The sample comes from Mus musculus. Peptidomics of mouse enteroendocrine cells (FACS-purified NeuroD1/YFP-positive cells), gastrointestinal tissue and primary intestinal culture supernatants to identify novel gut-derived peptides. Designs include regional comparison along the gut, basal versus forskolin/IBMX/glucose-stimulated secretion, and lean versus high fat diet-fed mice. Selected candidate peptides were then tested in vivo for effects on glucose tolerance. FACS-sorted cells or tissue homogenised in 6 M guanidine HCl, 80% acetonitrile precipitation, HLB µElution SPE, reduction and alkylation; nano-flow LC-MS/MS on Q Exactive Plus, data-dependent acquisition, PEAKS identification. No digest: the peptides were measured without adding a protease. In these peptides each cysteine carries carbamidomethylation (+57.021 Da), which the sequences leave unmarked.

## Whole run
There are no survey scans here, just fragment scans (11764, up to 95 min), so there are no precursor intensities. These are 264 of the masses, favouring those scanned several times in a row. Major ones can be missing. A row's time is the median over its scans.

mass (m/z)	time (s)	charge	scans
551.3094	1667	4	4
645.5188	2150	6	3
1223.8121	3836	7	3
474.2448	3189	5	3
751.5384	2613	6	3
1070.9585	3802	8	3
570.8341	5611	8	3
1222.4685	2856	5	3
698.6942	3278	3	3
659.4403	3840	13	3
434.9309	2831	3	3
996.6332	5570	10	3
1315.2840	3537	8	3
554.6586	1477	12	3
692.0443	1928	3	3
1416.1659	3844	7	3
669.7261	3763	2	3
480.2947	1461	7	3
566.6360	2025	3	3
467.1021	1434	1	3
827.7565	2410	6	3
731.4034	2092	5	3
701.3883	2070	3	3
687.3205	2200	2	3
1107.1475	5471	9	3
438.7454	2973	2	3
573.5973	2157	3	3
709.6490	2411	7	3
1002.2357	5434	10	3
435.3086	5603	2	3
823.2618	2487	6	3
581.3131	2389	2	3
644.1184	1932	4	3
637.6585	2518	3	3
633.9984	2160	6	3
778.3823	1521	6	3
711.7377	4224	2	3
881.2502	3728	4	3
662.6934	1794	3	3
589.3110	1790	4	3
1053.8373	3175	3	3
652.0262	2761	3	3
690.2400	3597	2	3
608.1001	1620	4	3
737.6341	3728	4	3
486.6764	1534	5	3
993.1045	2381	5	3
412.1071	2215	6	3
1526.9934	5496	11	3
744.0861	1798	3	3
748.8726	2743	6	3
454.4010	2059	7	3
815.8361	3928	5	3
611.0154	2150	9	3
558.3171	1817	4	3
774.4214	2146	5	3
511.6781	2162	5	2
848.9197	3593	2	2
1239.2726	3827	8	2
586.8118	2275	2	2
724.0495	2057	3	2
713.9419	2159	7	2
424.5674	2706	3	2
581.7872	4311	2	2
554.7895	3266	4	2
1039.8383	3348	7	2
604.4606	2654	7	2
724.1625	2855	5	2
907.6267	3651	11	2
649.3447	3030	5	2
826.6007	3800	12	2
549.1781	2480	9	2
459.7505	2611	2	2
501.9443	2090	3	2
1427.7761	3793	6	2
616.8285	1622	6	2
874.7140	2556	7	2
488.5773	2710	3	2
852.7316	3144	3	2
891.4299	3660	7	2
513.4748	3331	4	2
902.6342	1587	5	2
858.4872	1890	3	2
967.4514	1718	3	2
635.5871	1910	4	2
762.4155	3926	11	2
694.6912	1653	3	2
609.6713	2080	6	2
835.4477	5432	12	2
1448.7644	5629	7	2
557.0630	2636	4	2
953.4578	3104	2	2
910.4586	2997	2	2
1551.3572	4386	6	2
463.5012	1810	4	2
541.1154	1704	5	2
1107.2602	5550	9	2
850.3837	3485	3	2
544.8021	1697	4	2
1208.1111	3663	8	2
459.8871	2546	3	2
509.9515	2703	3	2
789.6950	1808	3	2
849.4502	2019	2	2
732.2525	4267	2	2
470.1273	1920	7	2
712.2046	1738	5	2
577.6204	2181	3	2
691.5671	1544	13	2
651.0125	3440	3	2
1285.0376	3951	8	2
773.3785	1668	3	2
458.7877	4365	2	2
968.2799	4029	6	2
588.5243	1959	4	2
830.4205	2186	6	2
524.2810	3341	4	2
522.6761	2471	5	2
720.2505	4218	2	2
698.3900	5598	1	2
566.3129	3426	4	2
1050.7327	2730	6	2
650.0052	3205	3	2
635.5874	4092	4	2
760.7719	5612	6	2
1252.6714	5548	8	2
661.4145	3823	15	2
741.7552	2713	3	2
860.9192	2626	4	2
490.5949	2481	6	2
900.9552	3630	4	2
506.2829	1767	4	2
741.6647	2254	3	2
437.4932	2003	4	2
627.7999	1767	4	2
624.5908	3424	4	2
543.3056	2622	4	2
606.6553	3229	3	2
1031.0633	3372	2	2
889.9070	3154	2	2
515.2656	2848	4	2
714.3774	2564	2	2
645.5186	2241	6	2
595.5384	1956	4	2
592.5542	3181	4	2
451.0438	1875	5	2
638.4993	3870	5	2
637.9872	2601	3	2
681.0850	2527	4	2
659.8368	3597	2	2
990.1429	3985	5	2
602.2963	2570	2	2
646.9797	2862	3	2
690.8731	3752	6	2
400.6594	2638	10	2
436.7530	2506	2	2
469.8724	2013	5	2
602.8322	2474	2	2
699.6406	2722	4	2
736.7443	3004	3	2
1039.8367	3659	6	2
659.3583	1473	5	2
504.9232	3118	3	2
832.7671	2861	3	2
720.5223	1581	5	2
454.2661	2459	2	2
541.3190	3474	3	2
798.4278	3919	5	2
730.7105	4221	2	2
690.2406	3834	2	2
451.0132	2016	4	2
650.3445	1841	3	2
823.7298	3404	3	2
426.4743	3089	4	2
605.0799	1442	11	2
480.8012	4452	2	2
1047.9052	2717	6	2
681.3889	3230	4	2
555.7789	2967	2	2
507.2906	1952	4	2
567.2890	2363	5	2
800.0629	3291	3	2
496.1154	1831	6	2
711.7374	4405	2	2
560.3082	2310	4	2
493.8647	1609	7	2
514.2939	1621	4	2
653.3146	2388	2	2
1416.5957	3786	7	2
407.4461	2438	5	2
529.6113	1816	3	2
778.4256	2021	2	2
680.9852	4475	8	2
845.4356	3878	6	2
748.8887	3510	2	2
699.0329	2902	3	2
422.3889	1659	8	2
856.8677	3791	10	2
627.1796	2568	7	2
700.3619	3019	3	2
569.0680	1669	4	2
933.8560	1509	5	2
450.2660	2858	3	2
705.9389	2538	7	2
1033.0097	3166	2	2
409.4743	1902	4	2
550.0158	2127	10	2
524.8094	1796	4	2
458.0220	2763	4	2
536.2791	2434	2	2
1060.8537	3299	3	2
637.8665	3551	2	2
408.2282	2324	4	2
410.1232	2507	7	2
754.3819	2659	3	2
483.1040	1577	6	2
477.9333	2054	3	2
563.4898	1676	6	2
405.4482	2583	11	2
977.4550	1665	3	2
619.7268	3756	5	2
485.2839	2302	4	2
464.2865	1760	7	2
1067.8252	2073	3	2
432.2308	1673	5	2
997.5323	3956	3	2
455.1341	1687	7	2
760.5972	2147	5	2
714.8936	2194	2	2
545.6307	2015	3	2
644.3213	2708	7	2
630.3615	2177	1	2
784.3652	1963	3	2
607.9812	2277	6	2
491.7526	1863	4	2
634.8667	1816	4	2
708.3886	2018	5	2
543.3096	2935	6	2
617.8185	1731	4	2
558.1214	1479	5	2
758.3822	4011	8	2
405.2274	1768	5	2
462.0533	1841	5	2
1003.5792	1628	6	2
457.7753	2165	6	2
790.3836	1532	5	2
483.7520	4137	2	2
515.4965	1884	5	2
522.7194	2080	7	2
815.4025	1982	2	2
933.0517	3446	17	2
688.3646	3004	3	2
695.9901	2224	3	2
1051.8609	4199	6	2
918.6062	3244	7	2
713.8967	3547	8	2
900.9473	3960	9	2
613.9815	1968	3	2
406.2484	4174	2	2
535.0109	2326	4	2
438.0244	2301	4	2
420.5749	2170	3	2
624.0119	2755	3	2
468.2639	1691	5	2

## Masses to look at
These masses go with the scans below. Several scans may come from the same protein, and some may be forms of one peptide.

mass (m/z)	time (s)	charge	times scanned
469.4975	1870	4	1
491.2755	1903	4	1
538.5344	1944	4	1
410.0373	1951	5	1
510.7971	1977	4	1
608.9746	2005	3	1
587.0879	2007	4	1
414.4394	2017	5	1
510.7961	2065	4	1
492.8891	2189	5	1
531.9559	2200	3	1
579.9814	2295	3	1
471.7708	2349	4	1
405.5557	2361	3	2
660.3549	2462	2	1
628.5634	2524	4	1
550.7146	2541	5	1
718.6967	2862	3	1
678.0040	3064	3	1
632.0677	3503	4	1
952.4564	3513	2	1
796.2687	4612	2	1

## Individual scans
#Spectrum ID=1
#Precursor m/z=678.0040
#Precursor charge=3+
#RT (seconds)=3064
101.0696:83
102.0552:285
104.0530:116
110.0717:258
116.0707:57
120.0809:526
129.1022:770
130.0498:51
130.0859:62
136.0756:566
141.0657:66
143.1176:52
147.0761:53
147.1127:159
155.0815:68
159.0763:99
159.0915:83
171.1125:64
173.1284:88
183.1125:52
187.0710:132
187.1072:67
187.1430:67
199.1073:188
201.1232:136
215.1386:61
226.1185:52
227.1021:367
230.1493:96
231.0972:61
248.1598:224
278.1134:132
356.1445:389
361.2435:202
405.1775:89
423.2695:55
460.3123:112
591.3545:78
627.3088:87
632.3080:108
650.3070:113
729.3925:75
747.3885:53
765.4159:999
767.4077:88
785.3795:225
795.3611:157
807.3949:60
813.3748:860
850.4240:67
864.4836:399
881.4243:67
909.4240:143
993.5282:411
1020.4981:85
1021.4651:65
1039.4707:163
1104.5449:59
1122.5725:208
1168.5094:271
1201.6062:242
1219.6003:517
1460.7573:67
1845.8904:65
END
What each peak is:
mz,ion
147.1127,y1
248.1598,y2
361.2435,y3
460.3123,y4
591.3545,y5
765.4159,y7
864.4836,y8
993.5282,y9
1122.5725,y10
187.0710,b2
650.3070,b6
813.3748,b7
1039.4707,b9
1168.5094,b10
129.1022,y1-18
130.0859,y1-17
230.1493,y2-18
116.0707,y2-17^2
1201.6062,y11-18
632.3080,b6-18
795.3611,b7-18
1021.4651,b9-18
159.0763,a2
785.3795,a7
187.1072,int(VS)
187.1430,int(LT-28)
199.1073,int(PE-28)
215.1386,int(LT)
227.1021,int(PE)
231.0972,int(ET)
356.1445,int(PEE)
405.1775,int(VSSM)
102.0552,imm E
104.0530,imm M
120.0809,imm F
136.0756,imm Y
Best match: GETKSFYPEEVSSMVLTK
P(correct): 99%
Protein: Heat shock cognate 71 kDa protein (Hspa8, P63017)

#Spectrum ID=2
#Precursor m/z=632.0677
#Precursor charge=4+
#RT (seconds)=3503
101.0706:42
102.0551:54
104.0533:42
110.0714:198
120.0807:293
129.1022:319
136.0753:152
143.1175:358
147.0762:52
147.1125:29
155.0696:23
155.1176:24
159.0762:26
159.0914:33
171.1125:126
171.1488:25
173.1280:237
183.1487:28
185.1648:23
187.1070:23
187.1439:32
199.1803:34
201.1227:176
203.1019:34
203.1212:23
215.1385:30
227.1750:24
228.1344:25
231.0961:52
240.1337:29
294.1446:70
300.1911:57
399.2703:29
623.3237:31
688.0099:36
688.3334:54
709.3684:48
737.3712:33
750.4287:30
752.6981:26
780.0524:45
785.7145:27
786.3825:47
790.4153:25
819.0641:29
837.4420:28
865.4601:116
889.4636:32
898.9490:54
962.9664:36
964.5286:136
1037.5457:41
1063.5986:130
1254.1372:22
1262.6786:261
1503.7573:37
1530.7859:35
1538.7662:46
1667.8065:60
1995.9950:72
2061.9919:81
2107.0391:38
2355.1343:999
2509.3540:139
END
What each peak is:
mz,ion
147.0762,y1
294.1446,y2
1538.7662,y12
1667.8065,y13
1995.9950,y16
2355.1343,y19
785.7145,y19^3
171.1125,b2
2107.0391,y17-18
143.1175,a2
173.1280,int(VT-28)
201.1227,int(VT)
203.1019,int(TE-28)
231.0961,int(TE)
101.0706,imm Q
102.0551,imm E
104.0533,imm M
110.0714,imm H
120.0807,imm F
Best match: AVTEETVKEFMTPRQLSFHFQ
P(correct): 90%
Protein: Tryptophan--tRNA ligase, cytoplasmic (Wars1, P32921)

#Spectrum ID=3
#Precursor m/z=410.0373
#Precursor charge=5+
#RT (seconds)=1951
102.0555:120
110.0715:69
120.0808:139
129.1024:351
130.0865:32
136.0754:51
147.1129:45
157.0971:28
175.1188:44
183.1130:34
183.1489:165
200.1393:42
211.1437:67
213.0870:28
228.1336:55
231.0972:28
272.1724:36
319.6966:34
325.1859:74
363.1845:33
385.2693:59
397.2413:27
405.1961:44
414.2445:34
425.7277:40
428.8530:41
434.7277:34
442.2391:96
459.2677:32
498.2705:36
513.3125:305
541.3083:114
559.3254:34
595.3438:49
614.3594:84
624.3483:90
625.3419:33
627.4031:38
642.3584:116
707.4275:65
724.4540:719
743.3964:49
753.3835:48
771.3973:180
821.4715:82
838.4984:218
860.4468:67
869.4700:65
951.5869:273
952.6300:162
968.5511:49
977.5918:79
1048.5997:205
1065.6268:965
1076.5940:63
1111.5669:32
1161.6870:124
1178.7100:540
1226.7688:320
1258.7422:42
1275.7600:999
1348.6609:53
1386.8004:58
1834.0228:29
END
What each peak is:
mz,ion
175.1188,y1
272.1724,y2
627.4031,y5
724.4540,y6
838.4984,y7
951.5869,y8
1065.6268,y9
1178.7100,y10
1275.7600,y11
157.0971,b2
442.2391,b4
541.3083,b5
642.3584,b6
771.3973,b7
434.7277,b8^2
707.4275,y6-17
821.4715,y7-17
1048.5997,y9-17
1161.6870,y10-17
1258.7422,y11-17
1386.8004,y12-18
624.3483,b6-18
753.3835,b7-18
425.7277,b8-18^2
129.1024,a2
414.2445,a4
513.3125,a5
614.3594,a6
183.1489,int(PL-28)
200.1393,int(AK)
211.1437,int(PL)
213.0870,int(TE-18)
228.1336,int(LN)
231.0972,int(TE)
325.1859,int(PLN)
102.0555,imm E
Best match: GVREVTEPLNLNPAKRPR
P(correct): 99%
Protein: N-acylneuraminate cytidylyltransferase (Cmas, Q99KK2)

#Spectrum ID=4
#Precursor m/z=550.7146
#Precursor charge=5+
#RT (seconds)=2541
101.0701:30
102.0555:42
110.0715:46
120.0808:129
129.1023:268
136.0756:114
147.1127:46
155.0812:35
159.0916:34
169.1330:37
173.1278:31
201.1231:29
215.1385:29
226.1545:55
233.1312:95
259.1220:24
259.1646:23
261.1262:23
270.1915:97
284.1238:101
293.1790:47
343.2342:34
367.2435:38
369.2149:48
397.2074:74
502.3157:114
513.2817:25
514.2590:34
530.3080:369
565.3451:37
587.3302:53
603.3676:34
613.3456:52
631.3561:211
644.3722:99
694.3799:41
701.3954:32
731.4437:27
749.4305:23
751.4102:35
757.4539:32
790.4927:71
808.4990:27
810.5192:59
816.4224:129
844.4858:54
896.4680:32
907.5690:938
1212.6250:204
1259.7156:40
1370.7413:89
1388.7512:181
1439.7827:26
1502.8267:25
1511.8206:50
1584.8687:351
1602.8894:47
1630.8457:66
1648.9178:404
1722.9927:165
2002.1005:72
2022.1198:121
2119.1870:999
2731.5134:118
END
What each peak is:
mz,ion
343.2342,y3
810.5192,y7
907.5690,y8
749.4305,y13^2
1722.9927,y15
2022.1198,y18
2119.1870,y19
270.1915,b2
367.2435,b3
530.3080,b4
631.3561,b5
513.2817,b4-17
613.3456,b5-18
896.4680,b8-18
502.3157,a4
155.0812,int(PG)
173.1278,int(SL-28)
201.1231,int(SL)
226.1545,int(PK)
284.1238,int(PGE)
397.2074,int(PGEI)
565.3451,int(PPNKK)
701.3954,int(PKFSLQ)
101.0701,imm Q
102.0555,imm E
120.0808,imm F
136.0756,imm Y
Best match: RIPYTPGEIPKFSLQDPPNKKPKV
P(correct): 90%
Protein: UDP-glucose 6-dehydrogenase (Ugdh, O70475)

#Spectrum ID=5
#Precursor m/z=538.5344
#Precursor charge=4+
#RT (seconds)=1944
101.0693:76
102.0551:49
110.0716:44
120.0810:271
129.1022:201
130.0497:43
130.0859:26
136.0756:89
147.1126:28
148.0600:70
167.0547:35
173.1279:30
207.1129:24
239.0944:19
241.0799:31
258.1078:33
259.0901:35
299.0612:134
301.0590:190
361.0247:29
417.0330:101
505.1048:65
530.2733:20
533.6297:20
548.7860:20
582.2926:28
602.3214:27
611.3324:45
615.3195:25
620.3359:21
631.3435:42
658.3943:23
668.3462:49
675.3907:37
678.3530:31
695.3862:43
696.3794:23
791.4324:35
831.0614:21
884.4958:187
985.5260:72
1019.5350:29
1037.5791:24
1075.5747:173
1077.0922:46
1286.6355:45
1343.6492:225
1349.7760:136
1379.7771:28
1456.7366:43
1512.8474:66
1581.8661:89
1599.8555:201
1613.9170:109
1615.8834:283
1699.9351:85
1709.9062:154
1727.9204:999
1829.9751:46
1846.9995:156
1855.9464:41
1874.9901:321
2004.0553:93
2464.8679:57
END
What each peak is:
mz,ion
658.3943,y6
884.4958,y8
985.5260,y9
615.3195,y11^2
1286.6355,y12
1343.6492,y13
1456.7366,y14
582.2926,b5
695.3862,b6
548.7860,y10-18^2
678.3530,b6-17
791.4324,b7-17
1019.5350,b10-18
101.0693,imm Q
102.0551,imm E
Best match: NPDRVLIGGDETPEGQKAVR
P(correct): 90%
Protein: UDP-glucose 6-dehydrogenase (Ugdh, O70475)

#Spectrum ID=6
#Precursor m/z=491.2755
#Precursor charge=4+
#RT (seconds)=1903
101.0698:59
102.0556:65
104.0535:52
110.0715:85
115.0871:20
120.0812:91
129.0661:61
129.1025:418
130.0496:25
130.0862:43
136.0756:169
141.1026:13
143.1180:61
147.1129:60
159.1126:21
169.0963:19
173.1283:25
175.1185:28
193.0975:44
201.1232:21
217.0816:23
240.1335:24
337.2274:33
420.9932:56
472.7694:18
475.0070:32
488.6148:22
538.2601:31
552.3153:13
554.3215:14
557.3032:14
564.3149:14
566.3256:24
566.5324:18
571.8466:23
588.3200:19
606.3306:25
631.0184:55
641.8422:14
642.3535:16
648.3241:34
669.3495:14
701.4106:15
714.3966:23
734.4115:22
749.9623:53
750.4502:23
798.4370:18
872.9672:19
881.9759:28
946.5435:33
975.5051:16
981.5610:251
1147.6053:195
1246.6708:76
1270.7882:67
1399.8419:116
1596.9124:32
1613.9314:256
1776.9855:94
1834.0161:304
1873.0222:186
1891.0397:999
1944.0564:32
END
What each peak is:
mz,ion
147.1129,y1
159.1126,y3^2
571.8466,y10^2
1270.7882,y11
1399.8419,y12
749.9623,y13^2
1613.9314,y14
1776.9855,y15
1834.0161,y16
1891.0397,y17
631.0184,y17^3
129.0661,b2
129.1025,y1-18
130.0862,y1-17
1596.9124,y14-17
1873.0222,y17-18
101.0698,a2
102.0556,imm E
136.0756,imm Y
Best match: AGGYDVEKNNSRIKLGLK
P(correct): 99%
Protein: Histone H1.5 (H1-5, P43276)

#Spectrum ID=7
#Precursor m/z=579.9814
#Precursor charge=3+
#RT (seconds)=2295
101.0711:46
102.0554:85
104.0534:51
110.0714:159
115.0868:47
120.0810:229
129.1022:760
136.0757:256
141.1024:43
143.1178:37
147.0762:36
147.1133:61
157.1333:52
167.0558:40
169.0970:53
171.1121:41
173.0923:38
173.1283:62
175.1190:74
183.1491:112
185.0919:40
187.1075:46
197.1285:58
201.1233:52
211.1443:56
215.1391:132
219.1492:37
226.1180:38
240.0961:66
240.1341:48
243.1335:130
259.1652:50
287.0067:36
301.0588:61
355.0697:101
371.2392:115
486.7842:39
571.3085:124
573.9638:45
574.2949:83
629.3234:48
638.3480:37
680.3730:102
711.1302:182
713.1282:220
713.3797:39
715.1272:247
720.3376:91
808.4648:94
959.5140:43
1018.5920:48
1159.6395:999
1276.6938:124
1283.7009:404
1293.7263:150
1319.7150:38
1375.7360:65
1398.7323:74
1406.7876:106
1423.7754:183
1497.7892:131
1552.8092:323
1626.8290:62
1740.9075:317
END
What each peak is:
mz,ion
175.1190,y1
680.3730,y6
808.4648,y7
1018.5920,y9
1276.6938,y12
1423.7754,y13
1552.8092,y14
720.3376,b7
169.0970,b2-17
574.2949,parent-17^3
102.0554,imm E
120.0810,imm F
Best match: GKEFSGNPIKVSFATR
P(correct): 90%
Protein: RNA-binding protein FUS (Fus, P56959)

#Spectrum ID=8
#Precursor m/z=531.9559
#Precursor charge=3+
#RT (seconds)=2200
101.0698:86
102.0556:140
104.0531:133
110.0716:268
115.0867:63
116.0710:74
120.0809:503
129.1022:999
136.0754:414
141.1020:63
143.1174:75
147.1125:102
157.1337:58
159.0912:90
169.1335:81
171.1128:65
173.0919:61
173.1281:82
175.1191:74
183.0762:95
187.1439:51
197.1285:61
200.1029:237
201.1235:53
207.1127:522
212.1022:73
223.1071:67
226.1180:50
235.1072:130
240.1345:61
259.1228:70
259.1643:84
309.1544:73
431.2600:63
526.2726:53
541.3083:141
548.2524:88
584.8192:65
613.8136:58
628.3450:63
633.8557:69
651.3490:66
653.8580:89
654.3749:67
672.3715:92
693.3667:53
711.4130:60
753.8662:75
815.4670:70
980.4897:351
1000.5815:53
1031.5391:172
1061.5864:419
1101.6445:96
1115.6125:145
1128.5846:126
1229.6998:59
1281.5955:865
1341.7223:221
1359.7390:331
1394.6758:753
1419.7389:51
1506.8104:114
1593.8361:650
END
What each peak is: none
Best match: no reliable match

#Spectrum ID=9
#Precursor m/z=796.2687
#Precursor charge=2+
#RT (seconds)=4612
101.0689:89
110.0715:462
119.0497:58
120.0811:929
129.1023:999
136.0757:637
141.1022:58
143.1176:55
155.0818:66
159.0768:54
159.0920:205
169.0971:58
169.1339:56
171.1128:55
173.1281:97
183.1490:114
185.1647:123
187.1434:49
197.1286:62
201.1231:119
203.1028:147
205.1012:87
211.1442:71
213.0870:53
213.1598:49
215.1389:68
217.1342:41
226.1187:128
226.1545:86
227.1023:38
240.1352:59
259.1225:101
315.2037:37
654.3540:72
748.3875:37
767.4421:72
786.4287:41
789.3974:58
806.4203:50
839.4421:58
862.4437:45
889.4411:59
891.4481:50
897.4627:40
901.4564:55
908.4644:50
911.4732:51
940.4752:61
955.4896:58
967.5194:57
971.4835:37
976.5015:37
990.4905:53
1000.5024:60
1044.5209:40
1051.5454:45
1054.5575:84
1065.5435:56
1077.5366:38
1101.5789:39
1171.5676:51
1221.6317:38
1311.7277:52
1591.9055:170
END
What each peak is: none
Best match: unidentified

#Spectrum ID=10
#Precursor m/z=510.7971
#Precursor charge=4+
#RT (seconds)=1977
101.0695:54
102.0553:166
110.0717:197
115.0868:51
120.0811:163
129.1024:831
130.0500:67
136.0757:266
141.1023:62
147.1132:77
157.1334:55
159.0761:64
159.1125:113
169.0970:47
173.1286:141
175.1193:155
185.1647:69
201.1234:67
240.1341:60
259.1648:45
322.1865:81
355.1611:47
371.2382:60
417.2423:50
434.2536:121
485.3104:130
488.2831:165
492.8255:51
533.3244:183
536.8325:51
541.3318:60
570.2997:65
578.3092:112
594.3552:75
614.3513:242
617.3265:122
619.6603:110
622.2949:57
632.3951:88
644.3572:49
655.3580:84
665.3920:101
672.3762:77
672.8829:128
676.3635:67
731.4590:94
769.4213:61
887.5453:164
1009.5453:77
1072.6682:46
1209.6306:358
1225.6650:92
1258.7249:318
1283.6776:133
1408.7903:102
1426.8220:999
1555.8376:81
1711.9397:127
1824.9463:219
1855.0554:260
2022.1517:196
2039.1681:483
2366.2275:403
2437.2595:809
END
What each peak is:
mz,ion
175.1193,y1
434.2536,y3
533.3244,y4
632.3951,y5
731.4590,y6
887.5453,y8
1072.6682,y10
536.8325,y10^2
594.3552,y11^2
1258.7249,y12
665.3920,y13^2
1426.8220,y14
1555.8376,y15
1711.9397,y17
485.3104,b5
614.3513,b6
655.3580,b14^2
1408.7903,b15
769.4213,y15-18^2
240.1341,int(PAA)
355.1611,int(PAAD)
102.0553,imm E
Best match: KTVGVEPAADGKGVVVVMKR
P(correct): 99%
Protein: Large ribosomal subunit protein eL28 (Rpl28, P41105)

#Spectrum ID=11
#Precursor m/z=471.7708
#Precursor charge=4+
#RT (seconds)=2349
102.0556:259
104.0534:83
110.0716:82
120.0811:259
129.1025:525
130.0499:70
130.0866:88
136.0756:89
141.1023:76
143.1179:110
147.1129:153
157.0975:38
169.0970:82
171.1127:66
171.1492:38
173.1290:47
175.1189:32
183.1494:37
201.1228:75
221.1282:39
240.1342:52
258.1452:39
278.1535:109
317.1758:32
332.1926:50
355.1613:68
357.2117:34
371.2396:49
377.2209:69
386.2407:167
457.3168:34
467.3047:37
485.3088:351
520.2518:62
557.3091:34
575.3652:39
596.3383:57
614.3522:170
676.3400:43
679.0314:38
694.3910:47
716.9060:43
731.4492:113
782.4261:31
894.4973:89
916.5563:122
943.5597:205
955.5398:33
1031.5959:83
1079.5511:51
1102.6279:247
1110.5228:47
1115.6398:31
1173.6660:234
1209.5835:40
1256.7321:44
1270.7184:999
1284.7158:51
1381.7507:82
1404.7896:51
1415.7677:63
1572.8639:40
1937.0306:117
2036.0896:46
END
Compared with scan 10, the neutral mass is about 156.11 Da lighter. Shared peaks include scan 10's b5 and b6. Shifted by that mass: that scan's y3 to 278.1535 (y2 here), y4 to 377.2209 (y3 here), y6 to 575.3652 (y5 here), y8 to 731.4492 (y7 here), y10 to 916.5563 (y9 here).
What each peak is:
mz,ion
147.1129,y1
278.1535,y2
377.2209,y3
575.3652,y5
731.4492,y7
916.5563,y9
1031.5959,y10
1102.6279,y11
1173.6660,y12
1270.7184,y13
386.2407,b4
485.3088,b5
614.3522,b6
129.1025,y1-18
130.0866,y1-17
1381.7507,y14-18
596.3383,b6-18
457.3168,a5
141.1023,int(PA-28)
157.0975,int(VG)
169.0970,int(PA)
173.1290,int(TV-28)
201.1228,int(TV)
240.1342,int(PAA)
258.1452,int(TVG)
355.1613,int(PAAD)
357.2117,int(TVGV)
102.0556,imm E
104.0534,imm M
Best match: KTVGVEPAADGKGVVVVMK
P(correct): 99%
Protein: Large ribosomal subunit protein eL28 (Rpl28, P41105)

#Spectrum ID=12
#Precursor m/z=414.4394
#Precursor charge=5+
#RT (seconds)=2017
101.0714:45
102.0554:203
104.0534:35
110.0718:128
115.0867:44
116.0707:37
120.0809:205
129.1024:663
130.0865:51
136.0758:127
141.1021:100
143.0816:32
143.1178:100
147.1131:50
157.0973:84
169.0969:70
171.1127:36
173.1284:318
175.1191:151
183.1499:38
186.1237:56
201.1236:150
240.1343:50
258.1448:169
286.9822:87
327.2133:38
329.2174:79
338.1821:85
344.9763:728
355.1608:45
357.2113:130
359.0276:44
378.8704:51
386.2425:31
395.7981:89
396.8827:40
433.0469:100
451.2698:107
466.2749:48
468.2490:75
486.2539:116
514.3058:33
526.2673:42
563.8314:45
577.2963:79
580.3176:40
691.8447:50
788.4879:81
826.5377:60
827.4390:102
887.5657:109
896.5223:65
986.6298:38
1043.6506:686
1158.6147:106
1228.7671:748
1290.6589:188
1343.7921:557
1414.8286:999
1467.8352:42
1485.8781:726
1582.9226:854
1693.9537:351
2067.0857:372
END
What each peak is:
mz,ion
175.1191,y1
788.4879,y6
887.5657,y7
986.6298,y8
1043.6506,y9
1228.7671,y11
1343.7921,y12
1414.8286,y13
1485.8781,y14
1582.9226,y15
201.1236,b2
258.1448,b3
357.2113,b4
486.2539,b5
1693.9537,y16-18
240.1343,b3-18
468.2490,b5-18
173.1284,a2
329.2174,a4
115.0867,int(AA-28)
129.1024,int(VG-28)
141.1021,int(PA-28)
143.0816,int(AA)
157.0973,int(VG)
169.0969,int(PA)
186.1237,int(GK)
355.1608,int(PAAD)
102.0554,imm E
104.0534,imm M
Best match: TVGVEPAADGKGVVVVMKRR
P(correct): 99%
Protein: Large ribosomal subunit protein eL28 (Rpl28, P41105)

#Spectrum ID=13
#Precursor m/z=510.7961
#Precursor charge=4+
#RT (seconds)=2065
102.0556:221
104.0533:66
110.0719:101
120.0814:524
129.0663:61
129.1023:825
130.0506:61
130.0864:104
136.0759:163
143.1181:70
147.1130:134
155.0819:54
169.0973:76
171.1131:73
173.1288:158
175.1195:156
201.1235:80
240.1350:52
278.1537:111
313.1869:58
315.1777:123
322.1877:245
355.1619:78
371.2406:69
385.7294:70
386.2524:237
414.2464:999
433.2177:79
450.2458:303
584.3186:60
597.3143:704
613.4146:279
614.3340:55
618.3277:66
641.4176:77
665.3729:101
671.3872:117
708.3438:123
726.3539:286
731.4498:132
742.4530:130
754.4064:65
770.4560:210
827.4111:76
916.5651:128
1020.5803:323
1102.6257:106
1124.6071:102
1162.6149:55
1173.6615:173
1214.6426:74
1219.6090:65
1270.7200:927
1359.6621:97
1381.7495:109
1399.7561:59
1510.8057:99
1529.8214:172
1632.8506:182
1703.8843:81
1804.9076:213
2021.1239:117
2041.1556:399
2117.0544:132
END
Compared with scan 11, the neutral mass is about 156.10 Da heavier. Recurring here: that scan's y1, y2, y7, y9, y11, y12 and y13. Shifted by that mass: scan 11's b6 to 770.4560 (b7 here).
What each peak is:
mz,ion
147.1130,y1
278.1537,y2
731.4498,y7
916.5651,y9
1102.6257,y11
1173.6615,y12
1270.7200,y13
1399.7561,y14
386.2524,b3
770.4560,b7
385.7294,b7^2
1124.6071,b11
129.1023,y1-18
130.0864,y1-17
1381.7495,y14-18
742.4530,a7
1020.5803,parent^2
240.1350,int(PAA)
355.1619,int(PAAD)
102.0556,imm E
104.0533,imm M
Best match: RKTVGVEPAADGKGVVVVMK
P(correct): 90%
Protein: Large ribosomal subunit protein eL28 (Rpl28, P41105)

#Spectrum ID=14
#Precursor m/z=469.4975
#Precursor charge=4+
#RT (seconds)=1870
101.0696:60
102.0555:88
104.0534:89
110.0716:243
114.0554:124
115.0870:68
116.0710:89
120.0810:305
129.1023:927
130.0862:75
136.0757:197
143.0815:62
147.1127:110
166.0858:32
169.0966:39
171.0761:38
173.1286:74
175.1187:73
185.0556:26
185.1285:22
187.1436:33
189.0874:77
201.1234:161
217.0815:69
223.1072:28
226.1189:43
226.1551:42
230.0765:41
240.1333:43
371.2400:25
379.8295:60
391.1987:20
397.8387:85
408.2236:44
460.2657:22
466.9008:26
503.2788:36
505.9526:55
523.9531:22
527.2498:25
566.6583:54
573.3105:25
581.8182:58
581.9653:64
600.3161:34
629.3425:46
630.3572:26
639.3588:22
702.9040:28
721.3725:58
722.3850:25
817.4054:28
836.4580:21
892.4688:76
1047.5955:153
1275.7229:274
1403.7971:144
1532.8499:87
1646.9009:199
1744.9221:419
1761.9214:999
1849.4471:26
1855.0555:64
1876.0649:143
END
What each peak is:
mz,ion
147.1127,y1
408.2236,y3
1047.5955,y8
581.8182,y9^2
1275.7229,y10
1403.7971,y11
1532.8499,y12
1646.9009,y13
1761.9214,y14
114.0554,b1
129.1023,y1-18
130.0862,y1-17
391.1987,y3-17
573.3105,y9-17^2
1744.9221,y14-17
230.0765,int(DN)
101.0696,imm Q
102.0555,imm E
120.0810,imm F
Best match: (ac)-ADNEKLDNQRLKNFK
P(correct): 99%
Protein: Importin subunit alpha-3 (Kpna4, O35343)

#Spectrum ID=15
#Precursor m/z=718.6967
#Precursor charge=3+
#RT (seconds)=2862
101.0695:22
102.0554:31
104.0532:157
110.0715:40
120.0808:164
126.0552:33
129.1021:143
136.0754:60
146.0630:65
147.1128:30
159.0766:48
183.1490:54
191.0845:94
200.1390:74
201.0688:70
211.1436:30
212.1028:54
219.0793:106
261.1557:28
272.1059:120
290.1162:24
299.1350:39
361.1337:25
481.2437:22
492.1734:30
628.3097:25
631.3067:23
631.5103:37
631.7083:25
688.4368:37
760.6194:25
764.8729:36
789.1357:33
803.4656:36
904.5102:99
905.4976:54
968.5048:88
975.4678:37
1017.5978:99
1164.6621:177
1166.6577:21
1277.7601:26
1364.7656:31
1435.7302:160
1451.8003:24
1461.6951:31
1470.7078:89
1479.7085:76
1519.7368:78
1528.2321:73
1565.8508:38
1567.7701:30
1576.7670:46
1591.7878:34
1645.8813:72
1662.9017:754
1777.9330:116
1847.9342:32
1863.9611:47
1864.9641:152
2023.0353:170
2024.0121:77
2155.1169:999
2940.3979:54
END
What each peak is:
mz,ion
147.1128,y1
688.4368,y6
803.4656,y7
904.5102,y8
1017.5978,y9
1164.6621,y10
1277.7601,y11
1364.7656,y12
1451.8003,y13
1565.8508,y14
1662.9017,y15
1777.9330,y16
1864.9641,y17
968.5048,y18^2
2023.0353,y19
219.0793,b2
290.1162,b3
492.1734,b5
129.1021,y1-18
1645.8813,y15-17
1847.9342,y17-17
201.0688,b2-18
272.1059,b3-18
191.0845,a2
159.0766,int(SA)
200.1390,int(AK)
212.1028,int(PN)
299.1350,int(PNS)
361.1337,int(SASD)
101.0695,imm Q
104.0532,imm M
120.0808,imm F
Best match: MSASDPNSSIFLTDTAKQIK
P(correct): 99%
Protein: Tryptophan--tRNA ligase, cytoplasmic (Wars1, P32921)

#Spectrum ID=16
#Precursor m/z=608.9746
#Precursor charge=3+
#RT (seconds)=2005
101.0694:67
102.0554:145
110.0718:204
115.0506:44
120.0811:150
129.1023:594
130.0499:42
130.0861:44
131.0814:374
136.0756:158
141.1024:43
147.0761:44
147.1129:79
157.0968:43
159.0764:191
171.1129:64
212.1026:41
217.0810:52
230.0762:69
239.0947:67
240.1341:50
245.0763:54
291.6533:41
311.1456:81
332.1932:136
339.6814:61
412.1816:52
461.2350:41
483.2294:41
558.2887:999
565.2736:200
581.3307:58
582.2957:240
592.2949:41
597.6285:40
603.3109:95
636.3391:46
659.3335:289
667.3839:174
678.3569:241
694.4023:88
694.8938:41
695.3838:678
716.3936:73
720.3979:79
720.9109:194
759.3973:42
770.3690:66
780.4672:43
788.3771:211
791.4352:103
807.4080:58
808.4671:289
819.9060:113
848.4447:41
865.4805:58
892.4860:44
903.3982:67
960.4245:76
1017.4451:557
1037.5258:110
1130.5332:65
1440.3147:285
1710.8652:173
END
Relative to scan 5, this peptide measures about 326.21 Da lighter. Shared peaks include that scan's b5 and b6. Shifted by that mass: scan 5's y6 to 332.1932 (y3 here), y8 to 558.2887 (y5 here), y9 to 659.3335 (y6 here), y12 to 960.4245 (y9 here), y13 to 1017.4451 (y10 here).
What each peak is:
mz,ion
147.1129,y1
332.1932,y3
461.2350,y4
558.2887,y5
659.3335,y6
788.3771,y7
903.3982,y8
960.4245,y9
1017.4451,y10
1130.5332,y11
807.4080,y15^2
1710.8652,y16
212.1026,b2
483.2294,b4
582.2957,b5
291.6533,b5^2
695.3838,b6
808.4671,b7
865.4805,b8
1037.5258,b10
129.1023,y1-18
130.0861,y1-17
770.3690,y7-18
565.2736,b5-17
678.3569,b6-17
339.6814,b6-17^2
791.4352,b7-17
667.3839,a6
780.4672,a7
115.0506,int(GG)
171.1129,int(IG)
217.0810,int(DE-28)
230.0762,int(GGD)
245.0763,int(DE)
412.1816,int(PEGQ)
101.0694,imm Q
102.0554,imm E
Best match: NPDRVLIGGDETPEGQK
P(correct): 99%
Protein: UDP-glucose 6-dehydrogenase (Ugdh, O70475)

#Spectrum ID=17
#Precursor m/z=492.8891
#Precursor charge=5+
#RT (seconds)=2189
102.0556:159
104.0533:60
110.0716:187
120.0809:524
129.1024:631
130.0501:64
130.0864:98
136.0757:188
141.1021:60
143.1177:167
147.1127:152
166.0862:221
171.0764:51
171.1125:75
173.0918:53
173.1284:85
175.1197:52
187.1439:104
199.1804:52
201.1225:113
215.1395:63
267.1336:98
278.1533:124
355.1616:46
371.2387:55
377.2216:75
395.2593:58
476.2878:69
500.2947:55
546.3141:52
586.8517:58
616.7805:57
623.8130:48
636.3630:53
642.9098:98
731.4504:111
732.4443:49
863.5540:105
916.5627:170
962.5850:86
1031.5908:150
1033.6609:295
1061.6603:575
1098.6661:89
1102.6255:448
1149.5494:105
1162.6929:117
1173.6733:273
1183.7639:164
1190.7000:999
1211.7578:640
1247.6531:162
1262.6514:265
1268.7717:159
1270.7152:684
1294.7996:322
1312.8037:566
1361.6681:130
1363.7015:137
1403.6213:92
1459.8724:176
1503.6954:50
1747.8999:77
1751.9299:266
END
Against scan 13, the neutral mass is about 420.25 Da heavier. Recurring here: scan 13's y1, y2, y7, y9, y11, y12 and y13. Moved by the same mass: scan 13's b7 to 1190.7000 (b11 here).
What each peak is:
mz,ion
147.1127,y1
278.1533,y2
377.2216,y3
476.2878,y4
731.4504,y7
916.5627,y9
1031.5908,y10
1102.6255,y11
1173.6733,y12
1270.7152,y13
171.1125,b2
962.5850,b9
1061.6603,b10
1190.7000,b11
129.1024,y1-18
130.0864,y1-17
586.8517,b11-18^2
143.1177,a2
1033.6609,a10
355.1616,int(PAAD)
102.0556,imm E
104.0533,imm M
110.0716,imm H
Best match: GLIHRKTVGVEPAADGKGVVVVMK
P(correct): 99%
Protein: Large ribosomal subunit protein eL28 (Rpl28, P41105)

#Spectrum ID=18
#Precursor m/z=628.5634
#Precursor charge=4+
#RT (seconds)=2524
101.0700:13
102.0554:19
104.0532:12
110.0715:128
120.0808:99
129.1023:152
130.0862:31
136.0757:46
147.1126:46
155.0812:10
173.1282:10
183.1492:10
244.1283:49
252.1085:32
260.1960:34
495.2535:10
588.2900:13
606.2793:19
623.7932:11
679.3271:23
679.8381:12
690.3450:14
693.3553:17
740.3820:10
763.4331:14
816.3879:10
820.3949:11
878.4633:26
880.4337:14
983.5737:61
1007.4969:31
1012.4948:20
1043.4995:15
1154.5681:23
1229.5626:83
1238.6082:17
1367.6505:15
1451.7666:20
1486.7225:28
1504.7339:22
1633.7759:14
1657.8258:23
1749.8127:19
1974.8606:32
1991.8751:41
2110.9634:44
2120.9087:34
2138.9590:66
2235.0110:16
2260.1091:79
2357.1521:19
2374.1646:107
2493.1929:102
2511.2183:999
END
What each peak is:
mz,ion
147.1126,y1
260.1960,y2
763.4331,y6
878.4633,y7
1007.4969,y8
1154.5681,y9
816.3879,y13^2
2260.1091,y20
2374.1646,y21
252.1085,b2
880.4337,b9
1043.4995,b10
1229.5626,b12
679.3271,b13^2
1504.7339,b14
1633.7759,b15
1991.8751,b18
2138.9590,b19
129.1023,y1-18
130.0862,y1-17
495.2535,y8-18^2
2357.1521,y21-17
606.2793,b12-18^2
1486.7225,b14-18
1974.8606,b18-17
2120.9087,b19-18
2235.0110,b20-17
2110.9634,a19
2511.2183,parent
102.0554,imm E
110.0715,imm H
120.0808,imm F
136.0757,imm Y
Best match: HNGTGGRSIYGEKFEDENFILK
P(correct): 99%
Protein: Peptidyl-prolyl cis-trans isomerase A (Ppia, P17742)

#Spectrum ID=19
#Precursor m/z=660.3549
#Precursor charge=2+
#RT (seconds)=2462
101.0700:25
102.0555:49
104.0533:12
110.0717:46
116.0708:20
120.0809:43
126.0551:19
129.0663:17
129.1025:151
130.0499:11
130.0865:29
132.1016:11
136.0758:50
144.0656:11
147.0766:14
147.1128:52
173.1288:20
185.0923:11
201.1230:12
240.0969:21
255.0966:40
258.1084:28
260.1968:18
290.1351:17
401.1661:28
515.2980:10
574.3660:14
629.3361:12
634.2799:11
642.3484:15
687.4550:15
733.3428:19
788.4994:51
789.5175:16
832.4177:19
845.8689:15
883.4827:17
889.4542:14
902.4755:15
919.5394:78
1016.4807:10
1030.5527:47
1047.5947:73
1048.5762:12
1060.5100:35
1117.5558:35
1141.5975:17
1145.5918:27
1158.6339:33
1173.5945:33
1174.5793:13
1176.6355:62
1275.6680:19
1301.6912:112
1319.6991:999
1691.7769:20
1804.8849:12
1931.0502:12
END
What each peak is:
mz,ion
147.1128,y1
260.1968,y2
574.3660,y5
687.4550,y6
788.4994,y7
919.5394,y8
1047.5947,y9
1176.6355,y10
144.0656,b1
401.1661,b3
1060.5100,b9
1173.5945,b10
129.1025,y1-18
130.0865,y1-17
515.2980,y9-18^2
1158.6339,y10-18
255.0966,b2-18
116.0708,a1
1145.5918,a10
1319.6991,parent
101.0700,imm Q
102.0555,imm E
104.0533,imm M
Best match: (ac)-TEQMTLRGTLK
P(correct): 99%
Protein: Small ribosomal subunit protein RACK1 (Rack1, P68040)

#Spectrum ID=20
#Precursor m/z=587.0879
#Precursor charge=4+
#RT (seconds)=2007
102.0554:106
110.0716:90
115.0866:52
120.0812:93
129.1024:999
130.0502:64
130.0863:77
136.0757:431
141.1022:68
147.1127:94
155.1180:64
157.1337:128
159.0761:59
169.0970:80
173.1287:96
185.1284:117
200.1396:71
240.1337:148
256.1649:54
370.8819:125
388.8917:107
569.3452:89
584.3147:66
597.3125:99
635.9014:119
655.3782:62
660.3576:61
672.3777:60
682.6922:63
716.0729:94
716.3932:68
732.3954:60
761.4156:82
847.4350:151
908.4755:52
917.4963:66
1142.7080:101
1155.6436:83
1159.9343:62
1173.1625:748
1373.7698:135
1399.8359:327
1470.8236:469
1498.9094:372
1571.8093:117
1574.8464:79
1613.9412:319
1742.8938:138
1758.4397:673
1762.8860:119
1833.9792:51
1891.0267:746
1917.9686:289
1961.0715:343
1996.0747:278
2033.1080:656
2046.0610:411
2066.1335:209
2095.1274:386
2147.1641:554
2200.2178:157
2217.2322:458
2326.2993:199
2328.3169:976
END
Against scan 6, this peptide measures about 383.25 Da heavier. Shared peaks include that scan's y1, y12, y14 and y17. Moved by the same mass: that scan's y16 to 2217.2322 (y21 here).
What each peak is:
mz,ion
147.1127,y1
1142.7080,y10
635.9014,y11^2
1399.8359,y12
1498.9094,y13
1613.9412,y14
917.4963,y16^2
1891.0267,y17
2033.1080,y19
716.0729,y20^3
2217.2322,y21
200.1396,b2
569.3452,b7
732.3954,b8
847.4350,b9
129.1024,y1-18
130.0863,y1-17
2200.2178,y21-17
1173.1625,parent^2
256.1649,int(ALA)
102.0554,imm E
136.0757,imm Y
Best match: KALAAGGYDVEKNNSRIKLGLK
P(correct): 99%
Protein: Histone H1.5 (H1-5, P43276)

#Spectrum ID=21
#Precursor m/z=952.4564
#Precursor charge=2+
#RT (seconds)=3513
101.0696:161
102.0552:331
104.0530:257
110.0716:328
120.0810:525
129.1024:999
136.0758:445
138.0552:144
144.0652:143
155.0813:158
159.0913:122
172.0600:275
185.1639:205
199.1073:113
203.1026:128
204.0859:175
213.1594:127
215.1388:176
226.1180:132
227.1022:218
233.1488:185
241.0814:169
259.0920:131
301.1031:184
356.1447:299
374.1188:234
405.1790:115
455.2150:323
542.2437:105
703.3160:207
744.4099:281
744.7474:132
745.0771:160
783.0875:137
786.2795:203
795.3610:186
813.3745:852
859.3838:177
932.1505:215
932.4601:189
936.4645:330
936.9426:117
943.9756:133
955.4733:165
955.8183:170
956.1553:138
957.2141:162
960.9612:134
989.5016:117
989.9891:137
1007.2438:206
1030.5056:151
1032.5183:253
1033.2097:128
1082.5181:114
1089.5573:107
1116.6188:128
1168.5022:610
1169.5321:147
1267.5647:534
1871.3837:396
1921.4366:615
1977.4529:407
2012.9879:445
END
Relative to scan 1, the neutral mass is about 128.09 Da lighter. Recurring here: scan 1's b7 and b10. Moved by the same mass: that scan's y3 to 233.1488 (y2 here).
What each peak is:
mz,ion
233.1488,y2
813.3745,b7
1168.5022,b10
1267.5647,b11
102.0552,y1-18
215.1388,y2-18
795.3610,b7-18
356.1447,int(PEE)
405.1790,int(VSSM)
455.2150,int(PEEV)
542.2437,int(PEEVS)
104.0530,imm M
120.0810,imm F
136.0758,imm Y
Best match: GETKSFYPEEVSSMVLT
P(correct): 90%
Protein: Heat shock cognate 71 kDa protein (Hspa8, P63017)

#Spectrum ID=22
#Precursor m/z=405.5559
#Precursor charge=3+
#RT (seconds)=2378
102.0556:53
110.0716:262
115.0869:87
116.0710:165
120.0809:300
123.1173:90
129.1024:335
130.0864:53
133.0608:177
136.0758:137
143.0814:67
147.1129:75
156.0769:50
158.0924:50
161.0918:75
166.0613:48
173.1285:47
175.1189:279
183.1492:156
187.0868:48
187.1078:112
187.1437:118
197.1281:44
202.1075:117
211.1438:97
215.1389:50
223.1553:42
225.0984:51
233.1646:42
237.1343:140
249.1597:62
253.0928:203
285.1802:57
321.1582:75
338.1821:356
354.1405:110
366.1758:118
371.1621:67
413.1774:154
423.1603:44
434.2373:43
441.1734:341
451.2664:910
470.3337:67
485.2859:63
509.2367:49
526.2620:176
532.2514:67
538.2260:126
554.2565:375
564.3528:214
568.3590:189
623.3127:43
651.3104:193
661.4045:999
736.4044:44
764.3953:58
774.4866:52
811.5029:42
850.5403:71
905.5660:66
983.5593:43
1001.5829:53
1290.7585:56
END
What each peak is:
mz,ion
175.1189,y1
338.1821,y2
451.2664,y3
564.3528,y4
661.4045,y5
774.4866,y6
441.1734,b4
554.2565,b5
651.3104,b6
764.3953,b7
158.0924,y1-17
321.1582,y2-17
434.2373,y3-17
423.1603,b4-18
161.0918,a2
413.1774,a4
526.2620,a5
623.3127,a6
736.4044,a7
183.1492,int(IP-28)
211.1438,int(IP)
225.0984,int(DH-28)
253.0928,int(DH)
354.1405,int(TDH)
366.1758,int(DHI)
110.0716,imm H
136.0758,imm Y
Best match: STDHIPILYR
P(correct): 90%
Protein: Glutamine--fructose-6-phosphate aminotransferase [isomerizing] 1 (Gfpt1, P47856)

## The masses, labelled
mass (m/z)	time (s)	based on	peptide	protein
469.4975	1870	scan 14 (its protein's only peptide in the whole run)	(ac)-ADNEKLDNQRLKNFK	Kpna4 (rests on one peptide)
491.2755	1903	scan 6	AGGYDVEKNNSRIKLGLK	H1-5
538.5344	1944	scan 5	NPDRVLIGGDETPEGQKAVR	Ugdh
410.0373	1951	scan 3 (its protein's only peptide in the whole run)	GVREVTEPLNLNPAKRPR	Cmas (rests on one peptide)
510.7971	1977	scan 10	KTVGVEPAADGKGVVVVMKR	Rpl28
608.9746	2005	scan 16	NPDRVLIGGDETPEGQK	Ugdh
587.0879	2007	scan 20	KALAAGGYDVEKNNSRIKLGLK	H1-5
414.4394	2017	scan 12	TVGVEPAADGKGVVVVMKRR	Rpl28
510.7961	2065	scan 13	RKTVGVEPAADGKGVVVVMK	Rpl28
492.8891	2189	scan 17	GLIHRKTVGVEPAADGKGVVVVMK	Rpl28
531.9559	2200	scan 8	not assigned	-
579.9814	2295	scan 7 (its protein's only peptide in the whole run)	GKEFSGNPIKVSFATR	Fus (rests on one peptide)
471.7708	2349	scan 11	KTVGVEPAADGKGVVVVMK	Rpl28
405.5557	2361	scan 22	STDHIPILYR	Gfpt1
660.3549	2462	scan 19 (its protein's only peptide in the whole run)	(ac)-TEQMTLRGTLK	Rack1 (rests on one peptide)
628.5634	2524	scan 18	HNGTGGRSIYGEKFEDENFILK	Ppia
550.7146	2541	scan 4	RIPYTPGEIPKFSLQDPPNKKPKV	Ugdh
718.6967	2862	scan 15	MSASDPNSSIFLTDTAKQIK	Wars1
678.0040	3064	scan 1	GETKSFYPEEVSSMVLTK	Hspa8
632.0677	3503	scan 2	AVTEETVKEFMTPRQLSFHFQ	Wars1
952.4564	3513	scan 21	GETKSFYPEEVSSMVLT	Hspa8
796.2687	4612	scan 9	not assigned	-

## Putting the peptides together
- Scans 1 and 21: 2 peptides of Heat shock cognate 71 kDa protein (Hspa8, P63017). These scans cover residues 109-126 of its 646 residues.
- Scans 2 and 15: 2 peptides of Tryptophan--tRNA ligase, cytoplasmic (Wars1, P32921). These scans cover residues 354-373 and 455-475 of its 481 residues.
- Scans 4, 5 and 16: 3 peptides of UDP-glucose 6-dehydrogenase (Ugdh, O70475). These scans cover residues 174-193 and 470-493 of its 493 residues.
- Scans 6 and 20: 2 peptides of Histone H1.5 (H1-5, P43276). These scans cover residues 64-85 of its 223 residues.
- Scans 10, 11, 12, 13 and 17: 5 peptides of Large ribosomal subunit protein eL28 (Rpl28, P41105). These scans cover residues 42-67 of its 137 residues.